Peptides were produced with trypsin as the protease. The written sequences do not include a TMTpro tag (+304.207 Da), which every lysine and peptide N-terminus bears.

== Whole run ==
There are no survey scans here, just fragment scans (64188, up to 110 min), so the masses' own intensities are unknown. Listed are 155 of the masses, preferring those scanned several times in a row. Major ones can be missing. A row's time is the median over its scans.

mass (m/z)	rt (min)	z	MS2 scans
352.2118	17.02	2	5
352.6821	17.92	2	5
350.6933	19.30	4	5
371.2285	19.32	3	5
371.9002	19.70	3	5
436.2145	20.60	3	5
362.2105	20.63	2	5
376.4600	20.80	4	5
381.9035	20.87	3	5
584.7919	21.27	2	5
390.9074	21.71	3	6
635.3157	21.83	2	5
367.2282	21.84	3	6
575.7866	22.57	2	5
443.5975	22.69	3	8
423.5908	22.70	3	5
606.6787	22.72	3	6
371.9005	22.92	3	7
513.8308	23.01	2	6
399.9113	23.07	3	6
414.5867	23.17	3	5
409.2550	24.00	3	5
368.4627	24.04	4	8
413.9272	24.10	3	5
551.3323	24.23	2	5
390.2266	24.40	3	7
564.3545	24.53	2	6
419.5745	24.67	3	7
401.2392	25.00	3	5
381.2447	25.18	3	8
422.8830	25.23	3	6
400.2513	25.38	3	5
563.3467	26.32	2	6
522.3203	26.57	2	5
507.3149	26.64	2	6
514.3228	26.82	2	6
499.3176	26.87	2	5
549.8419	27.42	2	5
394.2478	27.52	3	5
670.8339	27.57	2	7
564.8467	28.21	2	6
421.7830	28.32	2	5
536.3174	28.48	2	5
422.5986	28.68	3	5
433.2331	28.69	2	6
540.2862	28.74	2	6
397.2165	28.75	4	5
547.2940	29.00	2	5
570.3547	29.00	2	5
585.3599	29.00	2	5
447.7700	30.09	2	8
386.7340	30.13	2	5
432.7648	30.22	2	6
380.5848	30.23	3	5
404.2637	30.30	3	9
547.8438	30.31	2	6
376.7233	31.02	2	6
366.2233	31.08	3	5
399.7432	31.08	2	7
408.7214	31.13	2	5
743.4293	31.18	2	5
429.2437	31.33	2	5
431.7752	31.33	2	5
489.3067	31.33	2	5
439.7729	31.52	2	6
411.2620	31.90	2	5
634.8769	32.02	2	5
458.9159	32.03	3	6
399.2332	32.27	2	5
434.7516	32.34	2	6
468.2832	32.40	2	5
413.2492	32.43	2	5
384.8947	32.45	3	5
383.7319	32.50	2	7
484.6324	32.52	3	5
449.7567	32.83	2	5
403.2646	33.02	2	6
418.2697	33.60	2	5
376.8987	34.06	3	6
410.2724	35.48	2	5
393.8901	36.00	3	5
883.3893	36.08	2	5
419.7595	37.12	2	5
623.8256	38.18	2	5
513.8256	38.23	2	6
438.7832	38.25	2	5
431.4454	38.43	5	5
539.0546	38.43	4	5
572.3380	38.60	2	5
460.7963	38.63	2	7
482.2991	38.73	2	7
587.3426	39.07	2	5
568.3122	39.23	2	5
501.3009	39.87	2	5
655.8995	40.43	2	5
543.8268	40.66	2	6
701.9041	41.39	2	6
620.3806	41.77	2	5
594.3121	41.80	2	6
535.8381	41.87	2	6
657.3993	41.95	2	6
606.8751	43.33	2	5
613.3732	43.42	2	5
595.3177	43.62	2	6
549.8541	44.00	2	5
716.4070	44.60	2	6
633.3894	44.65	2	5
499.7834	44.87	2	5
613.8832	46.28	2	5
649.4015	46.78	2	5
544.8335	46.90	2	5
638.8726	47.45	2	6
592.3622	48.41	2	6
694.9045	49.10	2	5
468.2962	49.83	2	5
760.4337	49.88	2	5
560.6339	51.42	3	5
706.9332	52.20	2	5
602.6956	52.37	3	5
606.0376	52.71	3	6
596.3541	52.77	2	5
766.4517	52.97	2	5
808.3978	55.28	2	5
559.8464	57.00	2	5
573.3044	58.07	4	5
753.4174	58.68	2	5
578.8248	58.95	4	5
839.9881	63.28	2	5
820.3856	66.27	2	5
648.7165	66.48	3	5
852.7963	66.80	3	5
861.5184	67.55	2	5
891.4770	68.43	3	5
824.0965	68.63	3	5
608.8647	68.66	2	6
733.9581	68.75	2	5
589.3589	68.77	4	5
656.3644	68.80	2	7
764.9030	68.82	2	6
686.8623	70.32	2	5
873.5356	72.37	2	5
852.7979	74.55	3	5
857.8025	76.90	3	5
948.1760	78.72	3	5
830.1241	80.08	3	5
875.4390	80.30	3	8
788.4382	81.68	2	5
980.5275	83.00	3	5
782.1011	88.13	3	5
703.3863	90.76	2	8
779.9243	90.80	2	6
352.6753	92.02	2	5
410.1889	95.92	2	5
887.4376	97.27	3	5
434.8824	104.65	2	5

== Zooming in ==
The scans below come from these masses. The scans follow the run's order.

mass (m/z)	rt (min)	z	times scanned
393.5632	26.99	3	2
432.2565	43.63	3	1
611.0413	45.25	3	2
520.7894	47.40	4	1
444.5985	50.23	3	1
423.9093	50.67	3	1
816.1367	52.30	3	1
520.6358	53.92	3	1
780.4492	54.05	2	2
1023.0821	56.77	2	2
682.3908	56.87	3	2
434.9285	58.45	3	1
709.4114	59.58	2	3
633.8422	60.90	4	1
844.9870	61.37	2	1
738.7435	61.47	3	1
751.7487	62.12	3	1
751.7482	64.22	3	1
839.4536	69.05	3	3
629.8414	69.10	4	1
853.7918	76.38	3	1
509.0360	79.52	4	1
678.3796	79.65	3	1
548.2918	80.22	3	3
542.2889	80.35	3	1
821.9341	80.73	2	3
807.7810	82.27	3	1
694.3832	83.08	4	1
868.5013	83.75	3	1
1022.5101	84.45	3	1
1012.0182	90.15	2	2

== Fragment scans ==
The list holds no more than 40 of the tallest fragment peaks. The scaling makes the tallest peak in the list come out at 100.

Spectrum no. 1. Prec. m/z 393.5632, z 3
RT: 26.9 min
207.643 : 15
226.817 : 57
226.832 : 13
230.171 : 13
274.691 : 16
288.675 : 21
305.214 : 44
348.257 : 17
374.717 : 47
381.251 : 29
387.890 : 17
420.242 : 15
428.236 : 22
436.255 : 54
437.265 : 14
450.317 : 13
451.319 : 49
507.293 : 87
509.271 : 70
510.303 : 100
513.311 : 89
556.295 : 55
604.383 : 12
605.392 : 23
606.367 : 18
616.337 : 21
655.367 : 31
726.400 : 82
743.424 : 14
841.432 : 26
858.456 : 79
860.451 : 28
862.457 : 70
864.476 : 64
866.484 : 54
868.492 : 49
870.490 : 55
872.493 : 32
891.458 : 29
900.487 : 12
Candidate peptides:
* MAVQNRR	weak, 45%
Peak assignments: {"507.293": "b2", "726.400": "y6-NH3", "556.295": "y4-NH3", "436.255": "b1", "305.214": "cleaved tag", "655.367": "y5-NH3", "428.236": "y3-NH3", "606.367": "b3", "387.890": "prec-NH3³⁺", "743.424": "y6"}

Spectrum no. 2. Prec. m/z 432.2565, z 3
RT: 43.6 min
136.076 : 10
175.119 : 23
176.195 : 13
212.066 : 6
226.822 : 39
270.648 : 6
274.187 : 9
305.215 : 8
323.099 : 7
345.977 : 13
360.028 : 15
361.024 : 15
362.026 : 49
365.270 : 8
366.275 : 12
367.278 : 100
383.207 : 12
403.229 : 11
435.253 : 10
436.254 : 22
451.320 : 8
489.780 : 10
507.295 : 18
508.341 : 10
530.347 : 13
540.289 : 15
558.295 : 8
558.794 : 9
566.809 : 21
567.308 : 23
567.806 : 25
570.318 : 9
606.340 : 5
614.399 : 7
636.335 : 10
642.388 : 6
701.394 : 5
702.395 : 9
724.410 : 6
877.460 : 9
Candidate peptides:
* IH(+15.99)AIHEVR	strong, 90%
Peak assignments: {"175.119": "y1", "540.289": "y4", "403.229": "y3", "274.187": "y2", "877.460": "y7", "305.215": "cleaved tag", "614.399": "a3", "724.410": "y6", "270.648": "y4²⁺", "642.388": "b3"}

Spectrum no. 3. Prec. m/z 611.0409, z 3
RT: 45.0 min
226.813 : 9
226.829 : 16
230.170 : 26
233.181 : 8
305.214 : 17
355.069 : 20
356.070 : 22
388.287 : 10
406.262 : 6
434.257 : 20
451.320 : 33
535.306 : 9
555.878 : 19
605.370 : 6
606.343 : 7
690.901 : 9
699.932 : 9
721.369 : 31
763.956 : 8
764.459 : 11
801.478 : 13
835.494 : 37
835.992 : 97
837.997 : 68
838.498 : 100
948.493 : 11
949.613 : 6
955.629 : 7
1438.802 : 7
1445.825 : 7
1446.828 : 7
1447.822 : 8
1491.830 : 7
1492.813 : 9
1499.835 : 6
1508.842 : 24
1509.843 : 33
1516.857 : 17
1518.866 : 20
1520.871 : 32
Candidate peptides:
* ETADNLKK	very strong, 99%
Peak assignments: {"451.320": "y1", "721.369": "b4", "434.257": "b1", "555.878": "y4²⁺", "305.214": "cleaved tag", "948.493": "b6", "690.901": "b7²⁺", "535.306": "b2", "606.343": "b3", "406.262": "a1", "605.370": "prec-NH3³⁺"}

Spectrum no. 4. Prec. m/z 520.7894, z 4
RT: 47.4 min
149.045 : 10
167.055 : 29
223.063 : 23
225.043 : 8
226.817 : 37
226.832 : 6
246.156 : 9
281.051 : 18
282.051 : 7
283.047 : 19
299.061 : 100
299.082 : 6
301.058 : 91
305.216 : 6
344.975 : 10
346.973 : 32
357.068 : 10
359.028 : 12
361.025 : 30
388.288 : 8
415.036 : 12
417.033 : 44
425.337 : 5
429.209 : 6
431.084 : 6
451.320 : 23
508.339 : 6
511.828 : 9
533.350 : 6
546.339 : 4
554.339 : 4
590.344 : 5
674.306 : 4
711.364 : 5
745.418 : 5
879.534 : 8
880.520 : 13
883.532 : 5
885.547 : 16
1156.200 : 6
Candidate peptides: none found

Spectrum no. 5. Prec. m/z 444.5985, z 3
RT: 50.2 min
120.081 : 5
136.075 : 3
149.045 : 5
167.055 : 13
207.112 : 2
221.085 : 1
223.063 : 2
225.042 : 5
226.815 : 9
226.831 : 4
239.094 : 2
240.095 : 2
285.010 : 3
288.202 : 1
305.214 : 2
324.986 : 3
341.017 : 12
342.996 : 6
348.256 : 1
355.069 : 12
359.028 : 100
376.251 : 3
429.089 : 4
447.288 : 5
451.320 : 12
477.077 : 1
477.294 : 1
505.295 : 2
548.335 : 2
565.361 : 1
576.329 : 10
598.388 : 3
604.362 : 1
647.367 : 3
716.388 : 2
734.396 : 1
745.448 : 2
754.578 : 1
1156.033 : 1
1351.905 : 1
Candidate peptides:
* AAEASFK	very strong, 99%
Peak assignments: {"451.320": "y1", "576.329": "b3", "447.288": "b2", "120.081": "imm F", "376.251": "b1", "598.388": "y2", "647.367": "b4", "305.214": "cleaved tag", "716.388": "b5-H2O", "548.335": "a3", "348.256": "a1", "734.396": "b5"}

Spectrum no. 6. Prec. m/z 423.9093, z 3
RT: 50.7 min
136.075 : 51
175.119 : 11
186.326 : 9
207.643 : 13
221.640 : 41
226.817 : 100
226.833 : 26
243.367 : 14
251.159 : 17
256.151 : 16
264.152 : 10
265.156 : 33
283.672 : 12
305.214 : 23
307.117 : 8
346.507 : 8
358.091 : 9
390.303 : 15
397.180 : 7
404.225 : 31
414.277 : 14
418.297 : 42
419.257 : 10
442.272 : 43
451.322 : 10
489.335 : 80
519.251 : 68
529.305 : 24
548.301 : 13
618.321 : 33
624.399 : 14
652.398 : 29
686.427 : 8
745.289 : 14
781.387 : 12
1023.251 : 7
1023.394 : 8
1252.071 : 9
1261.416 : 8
Candidate peptides:
* IAYVDQTR	very strong, 99%
Peak assignments: {"489.335": "b2", "519.251": "y4", "136.075": "imm Y", "418.297": "b1", "618.321": "y5", "404.225": "y3", "652.398": "b3", "305.214": "cleaved tag", "390.303": "a1", "624.399": "a3", "781.387": "y6", "175.119": "y1"}

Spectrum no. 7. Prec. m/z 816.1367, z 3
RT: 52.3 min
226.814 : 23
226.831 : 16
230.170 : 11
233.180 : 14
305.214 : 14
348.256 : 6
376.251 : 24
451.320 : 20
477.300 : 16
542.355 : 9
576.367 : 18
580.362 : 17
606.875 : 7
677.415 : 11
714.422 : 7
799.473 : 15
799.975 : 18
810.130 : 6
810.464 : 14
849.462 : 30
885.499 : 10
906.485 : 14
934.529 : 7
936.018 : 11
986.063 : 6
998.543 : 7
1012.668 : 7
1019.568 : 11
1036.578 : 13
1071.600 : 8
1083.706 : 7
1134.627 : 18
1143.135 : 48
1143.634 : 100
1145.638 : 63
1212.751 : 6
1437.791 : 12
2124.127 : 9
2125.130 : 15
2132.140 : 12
Candidate peptides:
* ATVTGDGLSQEAKEK	very strong, 99%
Peak assignments: {"849.462": "b6", "376.251": "b1", "451.320": "y1", "799.975": "y9²⁺ isotope", "576.367": "b3", "580.362": "y2", "477.300": "b2", "799.473": "y9²⁺", "305.214": "cleaved tag", "810.464": "prec-NH3³⁺", "906.485": "b7", "677.415": "b4", "1019.568": "b8", "936.018": "y12²⁺", "885.499": "y11²⁺", "542.355": "y4²⁺", "1012.668": "y3", "998.543": "b14²⁺", "606.875": "y5²⁺", "714.422": "y7²⁺", "1083.706": "y4", "810.130": "prec-H2O³⁺", "348.256": "a1", "1212.751": "y5"}

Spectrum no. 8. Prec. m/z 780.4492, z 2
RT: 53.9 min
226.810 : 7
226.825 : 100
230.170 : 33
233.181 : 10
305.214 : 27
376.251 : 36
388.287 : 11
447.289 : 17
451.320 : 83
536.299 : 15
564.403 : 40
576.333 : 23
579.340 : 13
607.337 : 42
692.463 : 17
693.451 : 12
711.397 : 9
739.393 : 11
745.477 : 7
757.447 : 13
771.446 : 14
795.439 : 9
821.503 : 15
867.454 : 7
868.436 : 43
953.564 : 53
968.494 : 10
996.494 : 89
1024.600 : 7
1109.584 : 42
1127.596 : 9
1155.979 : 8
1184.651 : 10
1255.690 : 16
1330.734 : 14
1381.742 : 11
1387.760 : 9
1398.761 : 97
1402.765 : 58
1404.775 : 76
Candidate peptides:
* SGSAPYEIK	very strong, 99%
Peak assignments: {"996.494": "b7", "451.320": "y1", "953.564": "y5", "1109.584": "b8", "607.337": "b4", "564.403": "y2", "305.214": "cleaved tag", "536.299": "b3", "771.446": "prec-H2O²⁺", "579.340": "a4", "693.451": "y3", "1024.600": "y6", "867.454": "b6"}

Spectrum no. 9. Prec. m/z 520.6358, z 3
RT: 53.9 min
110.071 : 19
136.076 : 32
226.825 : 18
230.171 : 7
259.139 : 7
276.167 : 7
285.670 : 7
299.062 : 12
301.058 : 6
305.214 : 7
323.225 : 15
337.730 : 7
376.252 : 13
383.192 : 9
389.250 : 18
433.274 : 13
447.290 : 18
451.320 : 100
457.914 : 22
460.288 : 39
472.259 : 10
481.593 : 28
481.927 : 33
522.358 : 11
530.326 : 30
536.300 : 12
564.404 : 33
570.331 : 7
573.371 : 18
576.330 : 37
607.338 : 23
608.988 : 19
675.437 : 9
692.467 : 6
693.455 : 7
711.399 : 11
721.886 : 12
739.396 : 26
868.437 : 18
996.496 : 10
Same neutral mass as scan 8, at another charge and at about the same time. Recurring here: that scan's b3, b4, b7, y1 and y2.
Candidate peptides:
* SGSAPYEIK	very strong, 99%
Peak assignments: {"451.320": "y1", "564.404": "y2", "136.076": "imm Y", "607.338": "b4", "536.300": "b3", "996.496": "b7", "675.437": "y3-H2O", "305.214": "cleaved tag"}

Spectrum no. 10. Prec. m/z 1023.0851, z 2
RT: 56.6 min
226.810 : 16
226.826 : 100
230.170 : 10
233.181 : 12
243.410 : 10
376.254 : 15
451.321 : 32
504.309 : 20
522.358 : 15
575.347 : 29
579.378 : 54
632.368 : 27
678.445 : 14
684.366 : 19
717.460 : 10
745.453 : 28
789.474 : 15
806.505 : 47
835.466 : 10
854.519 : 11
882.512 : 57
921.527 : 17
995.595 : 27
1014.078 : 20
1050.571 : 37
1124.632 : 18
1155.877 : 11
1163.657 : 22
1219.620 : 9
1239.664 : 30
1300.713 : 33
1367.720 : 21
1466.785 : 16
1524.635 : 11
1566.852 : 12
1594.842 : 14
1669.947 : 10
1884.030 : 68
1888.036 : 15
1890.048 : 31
Candidate peptides:
* AGAAGLHIEDQVGAK	very strong, 99%
Peak assignments: {"882.512": "b7", "579.378": "y3", "806.505": "y5", "1050.571": "y7", "1300.713": "y9", "451.321": "y1", "1239.664": "b10", "575.347": "b4", "745.453": "b6", "995.595": "b8", "632.368": "b5", "1163.657": "y8", "1367.720": "b11", "504.309": "b3", "1014.078": "prec-H2O²⁺", "684.366": "b11²⁺", "1124.632": "b9", "921.527": "y6", "1466.785": "b12", "376.254": "b1", "789.474": "y5-NH3", "522.358": "y2", "1594.842": "b14", "678.445": "y4", "1566.852": "a14", "854.519": "a7", "835.466": "y14²⁺", "717.460": "a6"}

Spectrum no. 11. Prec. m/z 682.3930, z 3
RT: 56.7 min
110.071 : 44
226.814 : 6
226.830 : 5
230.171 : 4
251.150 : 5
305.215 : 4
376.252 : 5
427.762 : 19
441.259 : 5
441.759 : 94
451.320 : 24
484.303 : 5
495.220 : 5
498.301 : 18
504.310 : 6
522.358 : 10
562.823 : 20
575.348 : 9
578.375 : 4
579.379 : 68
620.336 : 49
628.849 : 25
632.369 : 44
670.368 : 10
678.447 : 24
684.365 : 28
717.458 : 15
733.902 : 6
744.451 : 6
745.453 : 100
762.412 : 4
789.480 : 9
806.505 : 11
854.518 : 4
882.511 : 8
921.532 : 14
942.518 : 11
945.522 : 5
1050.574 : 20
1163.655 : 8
Same neutral mass as scan 10, in a different charge state and at about the same time. The peaks in common include that scan's y1, y2, y3, y4, y5, y6, y7 and y8.
Candidate peptides:
* AGAAGLHIEDQVGAK	very strong, 99%
Peak assignments: {"745.453": "b6", "441.759": "b7²⁺", "579.379": "y3", "620.336": "b10²⁺", "110.071": "imm H", "632.369": "b5", "684.365": "b11²⁺", "678.447": "y4", "451.320": "y1", "1050.574": "y7", "562.823": "b9²⁺", "498.301": "b8²⁺", "717.458": "a6", "921.532": "y6", "806.505": "y5", "522.358": "y2", "575.348": "b4", "789.480": "y5-NH3", "882.511": "b7", "1163.655": "y8", "733.902": "b12²⁺", "504.310": "b3", "251.150": "internal LH", "376.252": "b1", "495.220": "internal HIED", "854.518": "a7", "762.412": "b13²⁺", "305.215": "cleaved tag"}

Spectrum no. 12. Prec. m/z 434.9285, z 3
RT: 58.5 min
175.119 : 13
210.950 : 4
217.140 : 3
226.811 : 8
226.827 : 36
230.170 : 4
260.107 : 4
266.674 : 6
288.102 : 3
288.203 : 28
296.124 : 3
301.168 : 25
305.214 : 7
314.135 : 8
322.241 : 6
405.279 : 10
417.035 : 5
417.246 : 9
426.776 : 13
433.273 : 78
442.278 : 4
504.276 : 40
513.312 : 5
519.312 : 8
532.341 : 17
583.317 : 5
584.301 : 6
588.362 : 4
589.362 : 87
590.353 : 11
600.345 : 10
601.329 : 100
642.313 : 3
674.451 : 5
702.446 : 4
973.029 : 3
Candidate peptides:
* QVGIPSELR	very strong, 99%
Peak assignments: {"601.329": "y5", "589.362": "b3", "433.273": "b1", "504.276": "y4", "288.203": "y2", "301.168": "y5²⁺", "532.341": "b2", "175.119": "y1", "405.279": "a1", "417.246": "y3", "314.135": "internal PSE", "305.214": "cleaved tag", "584.301": "y5-NH3", "674.451": "a4", "583.317": "y5-H2O", "702.446": "b4", "296.124": "internal PSE-H2O"}

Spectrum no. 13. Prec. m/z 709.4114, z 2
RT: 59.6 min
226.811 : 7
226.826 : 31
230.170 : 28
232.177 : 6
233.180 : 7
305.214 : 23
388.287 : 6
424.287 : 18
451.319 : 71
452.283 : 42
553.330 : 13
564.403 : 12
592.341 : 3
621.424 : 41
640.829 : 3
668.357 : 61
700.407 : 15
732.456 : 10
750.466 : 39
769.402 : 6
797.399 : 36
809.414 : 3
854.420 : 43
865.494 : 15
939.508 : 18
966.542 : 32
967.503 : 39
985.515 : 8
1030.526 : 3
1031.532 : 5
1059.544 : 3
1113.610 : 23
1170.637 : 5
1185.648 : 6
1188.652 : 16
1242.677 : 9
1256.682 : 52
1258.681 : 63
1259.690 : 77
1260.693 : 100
Candidate peptides:
* FTDEGIK	very strong, 99%
Peak assignments: {"451.319": "y1", "668.357": "b3", "854.420": "b5", "452.283": "b1", "621.424": "y3", "750.466": "y4", "967.503": "b6", "797.399": "b4", "966.542": "y6", "305.214": "cleaved tag", "424.287": "a1", "939.508": "a6", "865.494": "y5", "700.407": "prec-H2O²⁺", "553.330": "b2", "564.403": "y2", "732.456": "y4-H2O", "769.402": "a4"}

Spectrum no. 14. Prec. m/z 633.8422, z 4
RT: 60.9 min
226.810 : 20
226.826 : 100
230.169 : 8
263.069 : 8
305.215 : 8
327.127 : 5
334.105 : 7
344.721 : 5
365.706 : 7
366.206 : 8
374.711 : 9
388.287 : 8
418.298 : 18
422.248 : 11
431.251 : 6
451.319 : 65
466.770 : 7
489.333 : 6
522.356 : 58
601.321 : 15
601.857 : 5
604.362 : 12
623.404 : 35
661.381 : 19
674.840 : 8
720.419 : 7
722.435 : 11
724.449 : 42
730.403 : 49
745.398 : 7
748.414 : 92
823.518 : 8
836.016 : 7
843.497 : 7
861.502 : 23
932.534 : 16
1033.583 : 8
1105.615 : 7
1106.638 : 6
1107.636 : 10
Candidate peptides:
* IADGSIATADM(+15.99)ANSAVTTAK	very strong, 99%
Peak assignments: {"748.414": "b5", "451.319": "y1", "522.356": "y2", "730.403": "b5-H2O", "724.449": "y4", "623.404": "y3", "861.502": "b6", "661.381": "b4", "418.298": "b1", "932.534": "b7", "604.362": "b3", "823.518": "y5", "305.215": "cleaved tag", "263.069": "internal DM(+15.99)", "1033.583": "b8", "334.105": "internal ADM(+15.99)", "720.419": "a5", "489.333": "b2"}

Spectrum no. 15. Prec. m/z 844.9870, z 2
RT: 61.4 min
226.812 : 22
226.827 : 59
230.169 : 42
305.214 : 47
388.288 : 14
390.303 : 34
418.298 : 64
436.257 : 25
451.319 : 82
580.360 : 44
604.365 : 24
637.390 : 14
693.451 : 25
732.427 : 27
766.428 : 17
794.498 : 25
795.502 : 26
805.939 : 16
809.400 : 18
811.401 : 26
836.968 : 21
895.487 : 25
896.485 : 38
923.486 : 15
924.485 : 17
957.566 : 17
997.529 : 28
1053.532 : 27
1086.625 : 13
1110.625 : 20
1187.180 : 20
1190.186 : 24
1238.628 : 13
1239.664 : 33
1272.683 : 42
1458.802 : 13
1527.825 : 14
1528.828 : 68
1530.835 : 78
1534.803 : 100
Candidate peptides:
* IGEQYTIEK	very strong, 99%
Peak assignments: {"451.319": "y1", "418.298": "b1", "305.214": "cleaved tag", "580.360": "y2", "390.303": "a1", "732.427": "b4", "795.502": "y4 isotope", "693.451": "y3", "794.498": "y4", "895.487": "b5", "604.365": "b3", "957.566": "y5"}

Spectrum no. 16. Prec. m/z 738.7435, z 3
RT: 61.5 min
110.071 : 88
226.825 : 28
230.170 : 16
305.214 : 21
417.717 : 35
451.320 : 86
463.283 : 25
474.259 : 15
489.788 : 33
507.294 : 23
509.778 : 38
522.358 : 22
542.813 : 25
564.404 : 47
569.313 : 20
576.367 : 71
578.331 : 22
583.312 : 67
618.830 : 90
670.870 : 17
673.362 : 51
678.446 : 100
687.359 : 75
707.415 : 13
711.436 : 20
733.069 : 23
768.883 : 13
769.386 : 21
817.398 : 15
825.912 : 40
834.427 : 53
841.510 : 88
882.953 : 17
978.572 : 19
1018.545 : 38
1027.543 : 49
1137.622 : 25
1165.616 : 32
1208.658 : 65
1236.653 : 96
Candidate peptides:
* REEDLAFAHYNLK	very strong, 99%
Peak assignments: {"678.446": "y3", "1236.653": "b8", "618.830": "b8²⁺", "110.071": "imm H", "841.510": "y4", "451.320": "y1", "687.359": "b9²⁺", "583.312": "b7²⁺", "1208.658": "a8", "834.427": "b4", "564.404": "y2", "825.912": "b11²⁺", "509.778": "b6²⁺", "1018.545": "b6", "417.717": "b4²⁺", "489.788": "y5²⁺", "1165.616": "b7", "1137.622": "a7", "733.069": "prec-NH3³⁺", "769.386": "b10²⁺ isotope", "305.214": "cleaved tag", "978.572": "y5", "817.398": "b4-NH3", "474.259": "b5²⁺", "768.883": "b10²⁺"}

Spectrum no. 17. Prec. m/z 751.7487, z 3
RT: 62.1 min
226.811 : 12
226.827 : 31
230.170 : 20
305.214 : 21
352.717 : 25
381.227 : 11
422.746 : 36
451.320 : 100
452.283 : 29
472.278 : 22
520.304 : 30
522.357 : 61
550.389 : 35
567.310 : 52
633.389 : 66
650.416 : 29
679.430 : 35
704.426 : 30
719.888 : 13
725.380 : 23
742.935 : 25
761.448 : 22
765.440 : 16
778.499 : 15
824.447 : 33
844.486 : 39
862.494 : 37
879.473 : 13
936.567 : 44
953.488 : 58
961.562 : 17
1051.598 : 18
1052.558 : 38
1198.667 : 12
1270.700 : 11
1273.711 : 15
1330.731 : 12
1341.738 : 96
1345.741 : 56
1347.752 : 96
Candidate peptides:
* SGALAGTVLNDANN(+0.98)QAK	strong, 95%
Peak assignments: {"451.320": "y1", "633.389": "b4", "522.357": "y2", "844.486": "b7-H2O", "862.494": "b7", "704.426": "b5", "520.304": "b3", "650.416": "y3", "761.448": "b6", "305.214": "cleaved tag", "961.562": "b8", "765.440": "y4"}

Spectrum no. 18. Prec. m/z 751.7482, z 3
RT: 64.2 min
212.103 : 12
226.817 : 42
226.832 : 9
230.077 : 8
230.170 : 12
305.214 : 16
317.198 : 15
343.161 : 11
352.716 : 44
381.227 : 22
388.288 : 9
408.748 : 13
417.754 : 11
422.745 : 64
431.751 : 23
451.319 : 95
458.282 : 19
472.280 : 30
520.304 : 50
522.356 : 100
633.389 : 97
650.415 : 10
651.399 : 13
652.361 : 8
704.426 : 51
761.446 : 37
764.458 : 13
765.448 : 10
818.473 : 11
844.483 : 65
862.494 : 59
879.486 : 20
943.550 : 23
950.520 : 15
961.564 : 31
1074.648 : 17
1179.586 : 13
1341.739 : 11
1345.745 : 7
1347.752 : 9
Same precursor as scan 17, but 2 min later. A modification may sit on another residue here, which would move the fragments between the two sites. Shared peaks include scan 17's b4, b5, b6, b7, b8, y1, y2 and y3.
Candidate peptides:
* SGALAGTVLNDAN(+0.98)NQAK	moderate, 70%
* SGALAGTVLNDANNQ(+0.98)AK	very weak, 15%
* SGALAGTVLNDANN(+0.98)QAK	very weak, 10%
Too few site-determining ions to place the modification firmly.
Peak assignments (best match): {"522.356": "y2", "633.389": "b4", "451.319": "y1", "844.483": "b7-H2O", "862.494": "b7", "704.426": "b5", "520.304": "b3", "761.446": "b6", "961.564": "b8", "943.550": "b8-H2O", "879.486": "y5", "1074.648": "b9", "305.214": "cleaved tag", "317.198": "y3-NH3²⁺", "950.520": "y6", "1179.586": "y8", "764.458": "y4", "343.161": "internal LND", "650.415": "y3", "230.077": "internal ND"}

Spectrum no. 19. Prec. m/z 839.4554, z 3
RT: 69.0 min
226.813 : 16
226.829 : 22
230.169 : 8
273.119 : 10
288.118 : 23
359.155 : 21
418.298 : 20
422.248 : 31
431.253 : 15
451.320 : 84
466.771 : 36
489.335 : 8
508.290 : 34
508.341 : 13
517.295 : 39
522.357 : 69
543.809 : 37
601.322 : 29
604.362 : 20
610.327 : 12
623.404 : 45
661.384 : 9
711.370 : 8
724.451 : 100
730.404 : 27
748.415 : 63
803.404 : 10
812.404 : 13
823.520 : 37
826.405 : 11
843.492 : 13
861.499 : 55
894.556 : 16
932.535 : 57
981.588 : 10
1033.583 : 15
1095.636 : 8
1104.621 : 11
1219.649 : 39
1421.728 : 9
Compared with scan 14, this peptide measures about 16.00 Da lighter. Shared peaks include scan 14's b6, b7, b8, y1, y2, y3, y4 and y5.
Candidate peptides:
* IADGSIATADMANSAVTTAK	very strong, 99%
Peak assignments: {"724.451": "y4", "451.320": "y1", "522.357": "y2", "748.415": "b5", "932.535": "b7", "861.499": "b6", "623.404": "y3", "1219.649": "b10", "823.520": "y5", "730.404": "b5-H2O", "288.118": "internal TAD", "359.155": "internal ATAD", "604.362": "b3", "418.298": "b1", "894.556": "y6", "1033.583": "b8", "843.492": "b6-H2O", "1104.621": "b9", "981.588": "y7", "273.119": "internal ANS", "1421.728": "b12", "661.384": "b4", "1095.636": "y8", "489.335": "b2"}

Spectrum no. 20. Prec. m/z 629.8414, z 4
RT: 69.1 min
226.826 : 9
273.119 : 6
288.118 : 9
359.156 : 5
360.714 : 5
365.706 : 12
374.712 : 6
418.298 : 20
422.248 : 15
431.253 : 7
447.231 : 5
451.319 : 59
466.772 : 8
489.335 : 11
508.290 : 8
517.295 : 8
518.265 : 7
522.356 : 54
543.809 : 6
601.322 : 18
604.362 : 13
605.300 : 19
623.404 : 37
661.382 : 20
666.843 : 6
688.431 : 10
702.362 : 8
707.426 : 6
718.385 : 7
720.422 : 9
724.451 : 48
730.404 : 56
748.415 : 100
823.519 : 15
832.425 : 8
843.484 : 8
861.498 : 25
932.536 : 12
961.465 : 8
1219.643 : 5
Same neutral mass as scan 19, in a different charge state and at about the same time. Shared peaks include that scan's b6, b7, b10, y1, y2, y3, y4 and y5.
Candidate peptides:
* IADGSIATADMANSAVTTAK	very strong, 99%
Peak assignments: {"748.415": "b5", "451.319": "y1", "730.404": "b5-H2O", "522.356": "y2", "724.451": "y4", "623.404": "y3", "861.498": "b6", "661.382": "b4", "418.298": "b1", "823.519": "y5", "604.362": "b3", "932.536": "b7", "489.335": "b2", "720.422": "a5", "288.118": "internal TAD", "843.484": "b6-H2O", "707.426": "y4-NH3", "273.119": "internal ANS", "359.156": "internal ATAD", "1219.643": "b10"}

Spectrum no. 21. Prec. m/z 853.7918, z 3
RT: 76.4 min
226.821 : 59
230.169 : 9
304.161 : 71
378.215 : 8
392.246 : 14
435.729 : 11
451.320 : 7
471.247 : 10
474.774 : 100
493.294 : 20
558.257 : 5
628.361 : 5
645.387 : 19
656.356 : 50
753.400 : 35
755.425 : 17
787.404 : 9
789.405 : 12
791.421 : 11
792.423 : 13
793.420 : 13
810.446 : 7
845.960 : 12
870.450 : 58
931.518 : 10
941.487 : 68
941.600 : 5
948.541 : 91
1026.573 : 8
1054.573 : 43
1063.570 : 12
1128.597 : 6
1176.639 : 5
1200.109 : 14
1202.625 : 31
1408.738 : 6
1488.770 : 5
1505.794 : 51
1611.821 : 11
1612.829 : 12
Candidate peptides:
* STYVDALPTMIDPKDER	very strong, 99%
Peak assignments: {"474.774": "y5²⁺", "948.541": "y5", "304.161": "y2", "941.487": "b6", "870.450": "b5", "1505.794": "y10", "656.356": "b3", "1054.573": "b7", "753.400": "y10²⁺", "493.294": "b2", "645.387": "internal DPK", "755.425": "b4", "392.246": "b1", "1063.570": "y6", "1612.829": "b12 isotope", "1611.821": "b12", "931.518": "y5-NH3", "1026.573": "a7", "1408.738": "y9", "1128.597": "b15²⁺", "628.361": "a3", "558.257": "internal PTMID", "1488.770": "y10-NH3"}

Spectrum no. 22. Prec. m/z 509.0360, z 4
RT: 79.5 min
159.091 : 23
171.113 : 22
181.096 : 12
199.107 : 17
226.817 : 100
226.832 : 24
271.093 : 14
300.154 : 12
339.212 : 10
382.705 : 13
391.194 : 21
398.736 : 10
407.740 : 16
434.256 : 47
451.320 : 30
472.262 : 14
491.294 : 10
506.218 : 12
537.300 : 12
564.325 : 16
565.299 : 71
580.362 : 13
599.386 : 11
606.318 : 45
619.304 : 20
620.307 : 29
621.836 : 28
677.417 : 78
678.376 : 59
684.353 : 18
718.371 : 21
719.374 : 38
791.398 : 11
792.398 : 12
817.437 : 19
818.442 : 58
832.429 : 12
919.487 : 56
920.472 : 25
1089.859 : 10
Candidate peptides:
* EMLLDAIEHPEK	very strong, 99%
Peak assignments: {"677.417": "y3", "565.299": "b2", "678.376": "b3", "434.256": "b1", "451.320": "y1", "621.836": "y8²⁺", "407.740": "y4²⁺", "564.325": "y7²⁺", "472.262": "y5²⁺", "580.362": "y2", "537.300": "a2", "300.154": "internal LDA", "339.212": "y3²⁺", "398.736": "y4-H2O²⁺"}

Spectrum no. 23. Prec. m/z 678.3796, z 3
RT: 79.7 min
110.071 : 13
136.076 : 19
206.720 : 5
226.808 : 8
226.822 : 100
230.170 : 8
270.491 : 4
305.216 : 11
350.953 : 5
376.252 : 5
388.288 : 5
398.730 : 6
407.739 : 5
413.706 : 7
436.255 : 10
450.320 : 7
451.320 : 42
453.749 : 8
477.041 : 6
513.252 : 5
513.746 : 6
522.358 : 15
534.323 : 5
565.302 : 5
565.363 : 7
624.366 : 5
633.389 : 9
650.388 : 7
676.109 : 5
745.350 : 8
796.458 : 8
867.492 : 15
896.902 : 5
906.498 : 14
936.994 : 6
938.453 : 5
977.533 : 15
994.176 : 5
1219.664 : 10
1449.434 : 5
The same neutral mass as scan 22, in a different charge state and at about the same time. The peaks in common include scan 22's b2, y1 and y4²⁺.
Candidate peptides:
* EMLLDAIEHPEK	strong, 90%
Peak assignments: {"451.320": "y1", "977.533": "b6", "906.498": "b5", "110.071": "imm H", "305.216": "cleaved tag", "1219.664": "b8", "796.458": "y4-H2O", "650.388": "a3", "565.302": "b2", "407.739": "y4²⁺"}

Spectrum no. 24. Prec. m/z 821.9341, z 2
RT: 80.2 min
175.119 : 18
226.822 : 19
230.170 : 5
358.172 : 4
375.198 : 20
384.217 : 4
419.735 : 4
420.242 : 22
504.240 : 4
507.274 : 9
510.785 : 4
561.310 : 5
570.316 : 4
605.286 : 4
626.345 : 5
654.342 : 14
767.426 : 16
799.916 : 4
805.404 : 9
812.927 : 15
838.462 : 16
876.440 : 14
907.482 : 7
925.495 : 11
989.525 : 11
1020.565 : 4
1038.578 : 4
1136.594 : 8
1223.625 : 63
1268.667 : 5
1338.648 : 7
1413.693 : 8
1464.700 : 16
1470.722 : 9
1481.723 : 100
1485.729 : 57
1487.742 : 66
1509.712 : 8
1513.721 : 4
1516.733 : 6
Candidate peptides:
* DSFLASLTEAER	very strong, 99%
Peak assignments: {"1223.625": "y11", "420.242": "b1", "375.198": "y3", "175.119": "y1", "767.426": "b4", "838.462": "b5", "812.927": "prec-H2O²⁺", "654.342": "b3", "876.440": "y8", "925.495": "b6", "989.525": "y9", "805.404": "y7", "507.274": "b2", "1136.594": "y10", "907.482": "b6-H2O", "626.345": "a3", "1268.667": "b9", "605.286": "y5", "504.240": "y4", "1038.578": "b7", "358.172": "y3-NH3", "1020.565": "b7-H2O"}

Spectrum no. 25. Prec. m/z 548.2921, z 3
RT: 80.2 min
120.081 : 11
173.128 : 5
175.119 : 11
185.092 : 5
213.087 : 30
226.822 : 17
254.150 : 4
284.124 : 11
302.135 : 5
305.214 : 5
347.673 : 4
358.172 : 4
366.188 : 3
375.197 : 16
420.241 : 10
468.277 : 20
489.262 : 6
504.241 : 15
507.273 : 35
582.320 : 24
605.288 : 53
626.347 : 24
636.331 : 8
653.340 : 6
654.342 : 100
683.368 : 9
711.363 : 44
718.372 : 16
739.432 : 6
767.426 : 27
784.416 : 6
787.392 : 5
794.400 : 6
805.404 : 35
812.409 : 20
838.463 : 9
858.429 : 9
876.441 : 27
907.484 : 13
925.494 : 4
Same neutral mass as scan 24, at another charge and at about the same time. Recurring here: that scan's b5, b6, y1, y3, y4, y5, y7 and y8.
Candidate peptides:
* DSFLASLTEAER	very strong, 99%
Peak assignments: {"654.342": "b3", "605.288": "y5", "805.404": "y7", "507.273": "b2", "876.441": "y8", "767.426": "b4", "626.347": "a3", "375.197": "y3", "718.372": "y6", "504.241": "y4", "907.484": "b6-H2O", "120.081": "imm F", "175.119": "y1", "284.124": "internal TEA-H2O", "420.241": "b1", "838.463": "b5", "858.429": "y8-H2O", "636.331": "b3-H2O", "489.262": "b2-H2O", "739.432": "a4", "302.135": "internal TEA", "787.392": "y7-H2O", "305.214": "cleaved tag", "925.494": "b6", "358.172": "y3-NH3"}

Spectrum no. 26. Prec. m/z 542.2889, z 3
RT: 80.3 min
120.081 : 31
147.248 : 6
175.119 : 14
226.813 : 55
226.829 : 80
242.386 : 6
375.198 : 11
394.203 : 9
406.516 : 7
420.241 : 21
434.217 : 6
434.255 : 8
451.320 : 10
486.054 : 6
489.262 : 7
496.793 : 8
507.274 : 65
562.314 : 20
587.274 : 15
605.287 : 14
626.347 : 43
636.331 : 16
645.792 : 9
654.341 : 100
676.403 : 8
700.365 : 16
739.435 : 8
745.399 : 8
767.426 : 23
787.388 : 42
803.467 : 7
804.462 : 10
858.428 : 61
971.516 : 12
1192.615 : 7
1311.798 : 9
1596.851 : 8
Relative to scan 24, this peptide measures about 18.01 Da lighter. Recurring here: that scan's b1, b2, b3, b4, y1 and y3. Moved by the same mass: scan 24's y5 to 587.274, y7 to 787.388, y8 to 858.428, y9 to 971.516.
Candidate peptides:
* DSFLASLT(-18.01)EAER	weak, 50%
* DSFLASLTE(-18.01)AER	very weak, 25%
* DSFLAS(-18.01)LTEAER	very weak, 10%
Too few site-determining ions to place the modification firmly.
Peak assignments (best match): {"654.341": "b3", "507.274": "b2", "858.428": "y8", "626.347": "a3", "787.388": "y7", "120.081": "imm F", "767.426": "b4", "420.241": "b1", "636.331": "b3-H2O", "700.365": "y6", "587.274": "y5", "175.119": "y1", "971.516": "y9", "375.198": "y3", "394.203": "y7²⁺", "739.435": "a4", "489.262": "b2-H2O"}

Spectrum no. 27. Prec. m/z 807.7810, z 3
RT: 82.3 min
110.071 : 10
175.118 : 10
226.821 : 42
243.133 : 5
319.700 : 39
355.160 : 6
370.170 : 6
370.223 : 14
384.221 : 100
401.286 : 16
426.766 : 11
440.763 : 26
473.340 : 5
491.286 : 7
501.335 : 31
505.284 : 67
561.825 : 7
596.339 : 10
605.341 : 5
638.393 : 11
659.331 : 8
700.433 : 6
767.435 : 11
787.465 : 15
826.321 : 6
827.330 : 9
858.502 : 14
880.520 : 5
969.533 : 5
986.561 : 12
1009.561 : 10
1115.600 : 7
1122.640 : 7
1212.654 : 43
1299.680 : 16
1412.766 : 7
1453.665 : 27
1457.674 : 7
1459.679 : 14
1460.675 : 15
Candidate peptides:
* PVHEIELSPEQASALDLLR	very strong, 99%
Peak assignments: {"384.221": "b4²⁺", "505.284": "b6²⁺", "1212.654": "y11", "319.700": "b3²⁺", "501.335": "b2", "440.763": "b5²⁺", "1299.680": "y12", "401.286": "y3", "787.465": "y7", "858.502": "y8", "986.561": "y9", "638.393": "b3", "767.435": "b4", "1009.561": "b6", "175.118": "y1", "596.339": "b8-H2O²⁺", "110.071": "imm H", "561.825": "b7²⁺", "1115.600": "y10", "1412.766": "y13", "1122.640": "b7", "700.433": "y6", "355.160": "internal PEQ", "969.533": "y9-NH3", "880.520": "b5", "243.133": "internal EI", "605.341": "b8²⁺", "473.340": "a2"}

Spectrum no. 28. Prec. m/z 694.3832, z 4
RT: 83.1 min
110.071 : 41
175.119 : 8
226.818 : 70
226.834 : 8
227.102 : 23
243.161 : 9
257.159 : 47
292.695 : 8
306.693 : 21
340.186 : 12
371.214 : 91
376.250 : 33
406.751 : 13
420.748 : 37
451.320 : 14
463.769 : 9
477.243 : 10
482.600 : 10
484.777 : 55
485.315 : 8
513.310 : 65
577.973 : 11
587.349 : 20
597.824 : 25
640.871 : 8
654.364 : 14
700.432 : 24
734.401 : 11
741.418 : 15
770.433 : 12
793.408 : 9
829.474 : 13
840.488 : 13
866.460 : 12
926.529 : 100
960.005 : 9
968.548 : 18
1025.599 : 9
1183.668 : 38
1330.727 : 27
Candidate peptides:
* AHVEVQPEIHFGTVPEIAELVR	very strong, 99%
Peak assignments: {"926.529": "y8", "371.214": "b4²⁺", "513.310": "b2", "484.777": "b6²⁺", "257.159": "b2²⁺", "110.071": "imm H", "1183.668": "y11", "420.748": "b5²⁺", "376.250": "b1", "1330.727": "y12", "597.824": "b8²⁺", "700.432": "y6", "227.102": "internal PE", "306.693": "b3²⁺", "587.349": "y5", "968.548": "b6", "741.418": "b4", "654.364": "b9²⁺", "840.488": "b5", "829.474": "y7", "866.460": "b13-H2O²⁺", "340.186": "internal PEI", "734.401": "y13²⁺", "477.243": "internal PEIH", "1025.599": "y9", "463.769": "y8²⁺", "485.315": "a2", "175.119": "y1"}

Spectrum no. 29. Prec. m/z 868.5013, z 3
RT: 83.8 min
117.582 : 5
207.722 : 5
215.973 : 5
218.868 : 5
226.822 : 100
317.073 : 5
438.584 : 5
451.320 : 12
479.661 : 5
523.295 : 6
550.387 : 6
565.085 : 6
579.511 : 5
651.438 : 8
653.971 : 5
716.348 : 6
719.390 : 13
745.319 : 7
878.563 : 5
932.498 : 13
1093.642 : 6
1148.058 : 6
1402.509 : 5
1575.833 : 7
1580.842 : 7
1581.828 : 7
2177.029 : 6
Candidate peptides:
* DGELVNIEVQPLNGGLTVK	strong, 90%
Peak assignments: {"719.390": "b4", "932.498": "b6", "451.320": "y1", "651.438": "y3", "550.387": "y2", "878.563": "y6"}

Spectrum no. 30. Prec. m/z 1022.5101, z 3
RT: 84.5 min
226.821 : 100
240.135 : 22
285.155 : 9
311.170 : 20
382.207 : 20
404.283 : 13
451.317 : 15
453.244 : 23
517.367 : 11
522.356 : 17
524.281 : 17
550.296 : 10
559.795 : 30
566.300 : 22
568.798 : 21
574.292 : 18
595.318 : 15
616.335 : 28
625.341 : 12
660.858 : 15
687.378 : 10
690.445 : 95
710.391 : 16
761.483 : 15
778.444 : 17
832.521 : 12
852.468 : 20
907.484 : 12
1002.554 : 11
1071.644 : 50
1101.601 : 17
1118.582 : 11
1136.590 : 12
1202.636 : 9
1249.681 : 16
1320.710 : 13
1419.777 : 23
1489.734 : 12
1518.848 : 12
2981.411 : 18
Candidate peptides:
* VLGENGQEAVGSMGDDTPFAVLSSQPR	strong, 90%
Peak assignments: {"574.292": "y5", "1101.601": "y10", "404.283": "b1", "1489.734": "y14", "1002.554": "b7", "517.367": "b2", "687.378": "y6", "1202.636": "b9"}

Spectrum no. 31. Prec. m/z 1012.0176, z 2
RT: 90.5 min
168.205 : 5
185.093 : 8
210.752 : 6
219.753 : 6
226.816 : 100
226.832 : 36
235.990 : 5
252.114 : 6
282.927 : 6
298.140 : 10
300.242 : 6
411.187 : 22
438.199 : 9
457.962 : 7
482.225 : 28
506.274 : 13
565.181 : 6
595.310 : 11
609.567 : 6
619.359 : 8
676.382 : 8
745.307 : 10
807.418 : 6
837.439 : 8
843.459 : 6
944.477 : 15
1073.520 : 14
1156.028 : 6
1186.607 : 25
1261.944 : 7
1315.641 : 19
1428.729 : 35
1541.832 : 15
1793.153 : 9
Candidate peptides: not identified

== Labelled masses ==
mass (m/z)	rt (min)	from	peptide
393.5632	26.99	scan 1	MAVQNRR (only a guess)
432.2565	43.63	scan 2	IH(+15.99)AIHEVR
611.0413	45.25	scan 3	ETADNLKK
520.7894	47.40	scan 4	no label
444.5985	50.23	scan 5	AAEASFK
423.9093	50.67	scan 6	IAYVDQTR
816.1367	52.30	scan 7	ATVTGDGLSQEAKEK
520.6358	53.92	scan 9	SGSAPYEIK
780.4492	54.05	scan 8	SGSAPYEIK
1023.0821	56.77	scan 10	AGAAGLHIEDQVGAK
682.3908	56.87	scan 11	AGAAGLHIEDQVGAK
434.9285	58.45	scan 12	QVGIPSELR
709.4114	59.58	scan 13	FTDEGIK
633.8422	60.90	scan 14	IADGSIATADM(+15.99)ANSAVTTAK
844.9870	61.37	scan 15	IGEQYTIEK
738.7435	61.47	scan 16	REEDLAFAHYNLK
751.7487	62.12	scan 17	SGALAGTVLNDANN(+0.98)QAK
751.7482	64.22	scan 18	SGALAGTVLNDAN(+0.98)NQAK (site uncertain)
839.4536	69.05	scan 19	IADGSIATADMANSAVTTAK
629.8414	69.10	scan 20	IADGSIATADMANSAVTTAK
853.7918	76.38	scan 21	STYVDALPTMIDPKDER
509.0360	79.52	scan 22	EMLLDAIEHPEK
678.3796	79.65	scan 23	EMLLDAIEHPEK
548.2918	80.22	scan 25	DSFLASLTEAER
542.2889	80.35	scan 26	DSFLASLT(-18.01)EAER (site uncertain)
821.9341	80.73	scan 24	DSFLASLTEAER
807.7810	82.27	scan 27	PVHEIELSPEQASALDLLR
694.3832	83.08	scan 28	AHVEVQPEIHFGTVPEIAELVR
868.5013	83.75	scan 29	DGELVNIEVQPLNGGLTVK
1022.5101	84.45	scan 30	VLGENGQEAVGSMGDDTPFAVLSSQPR
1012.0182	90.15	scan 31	no label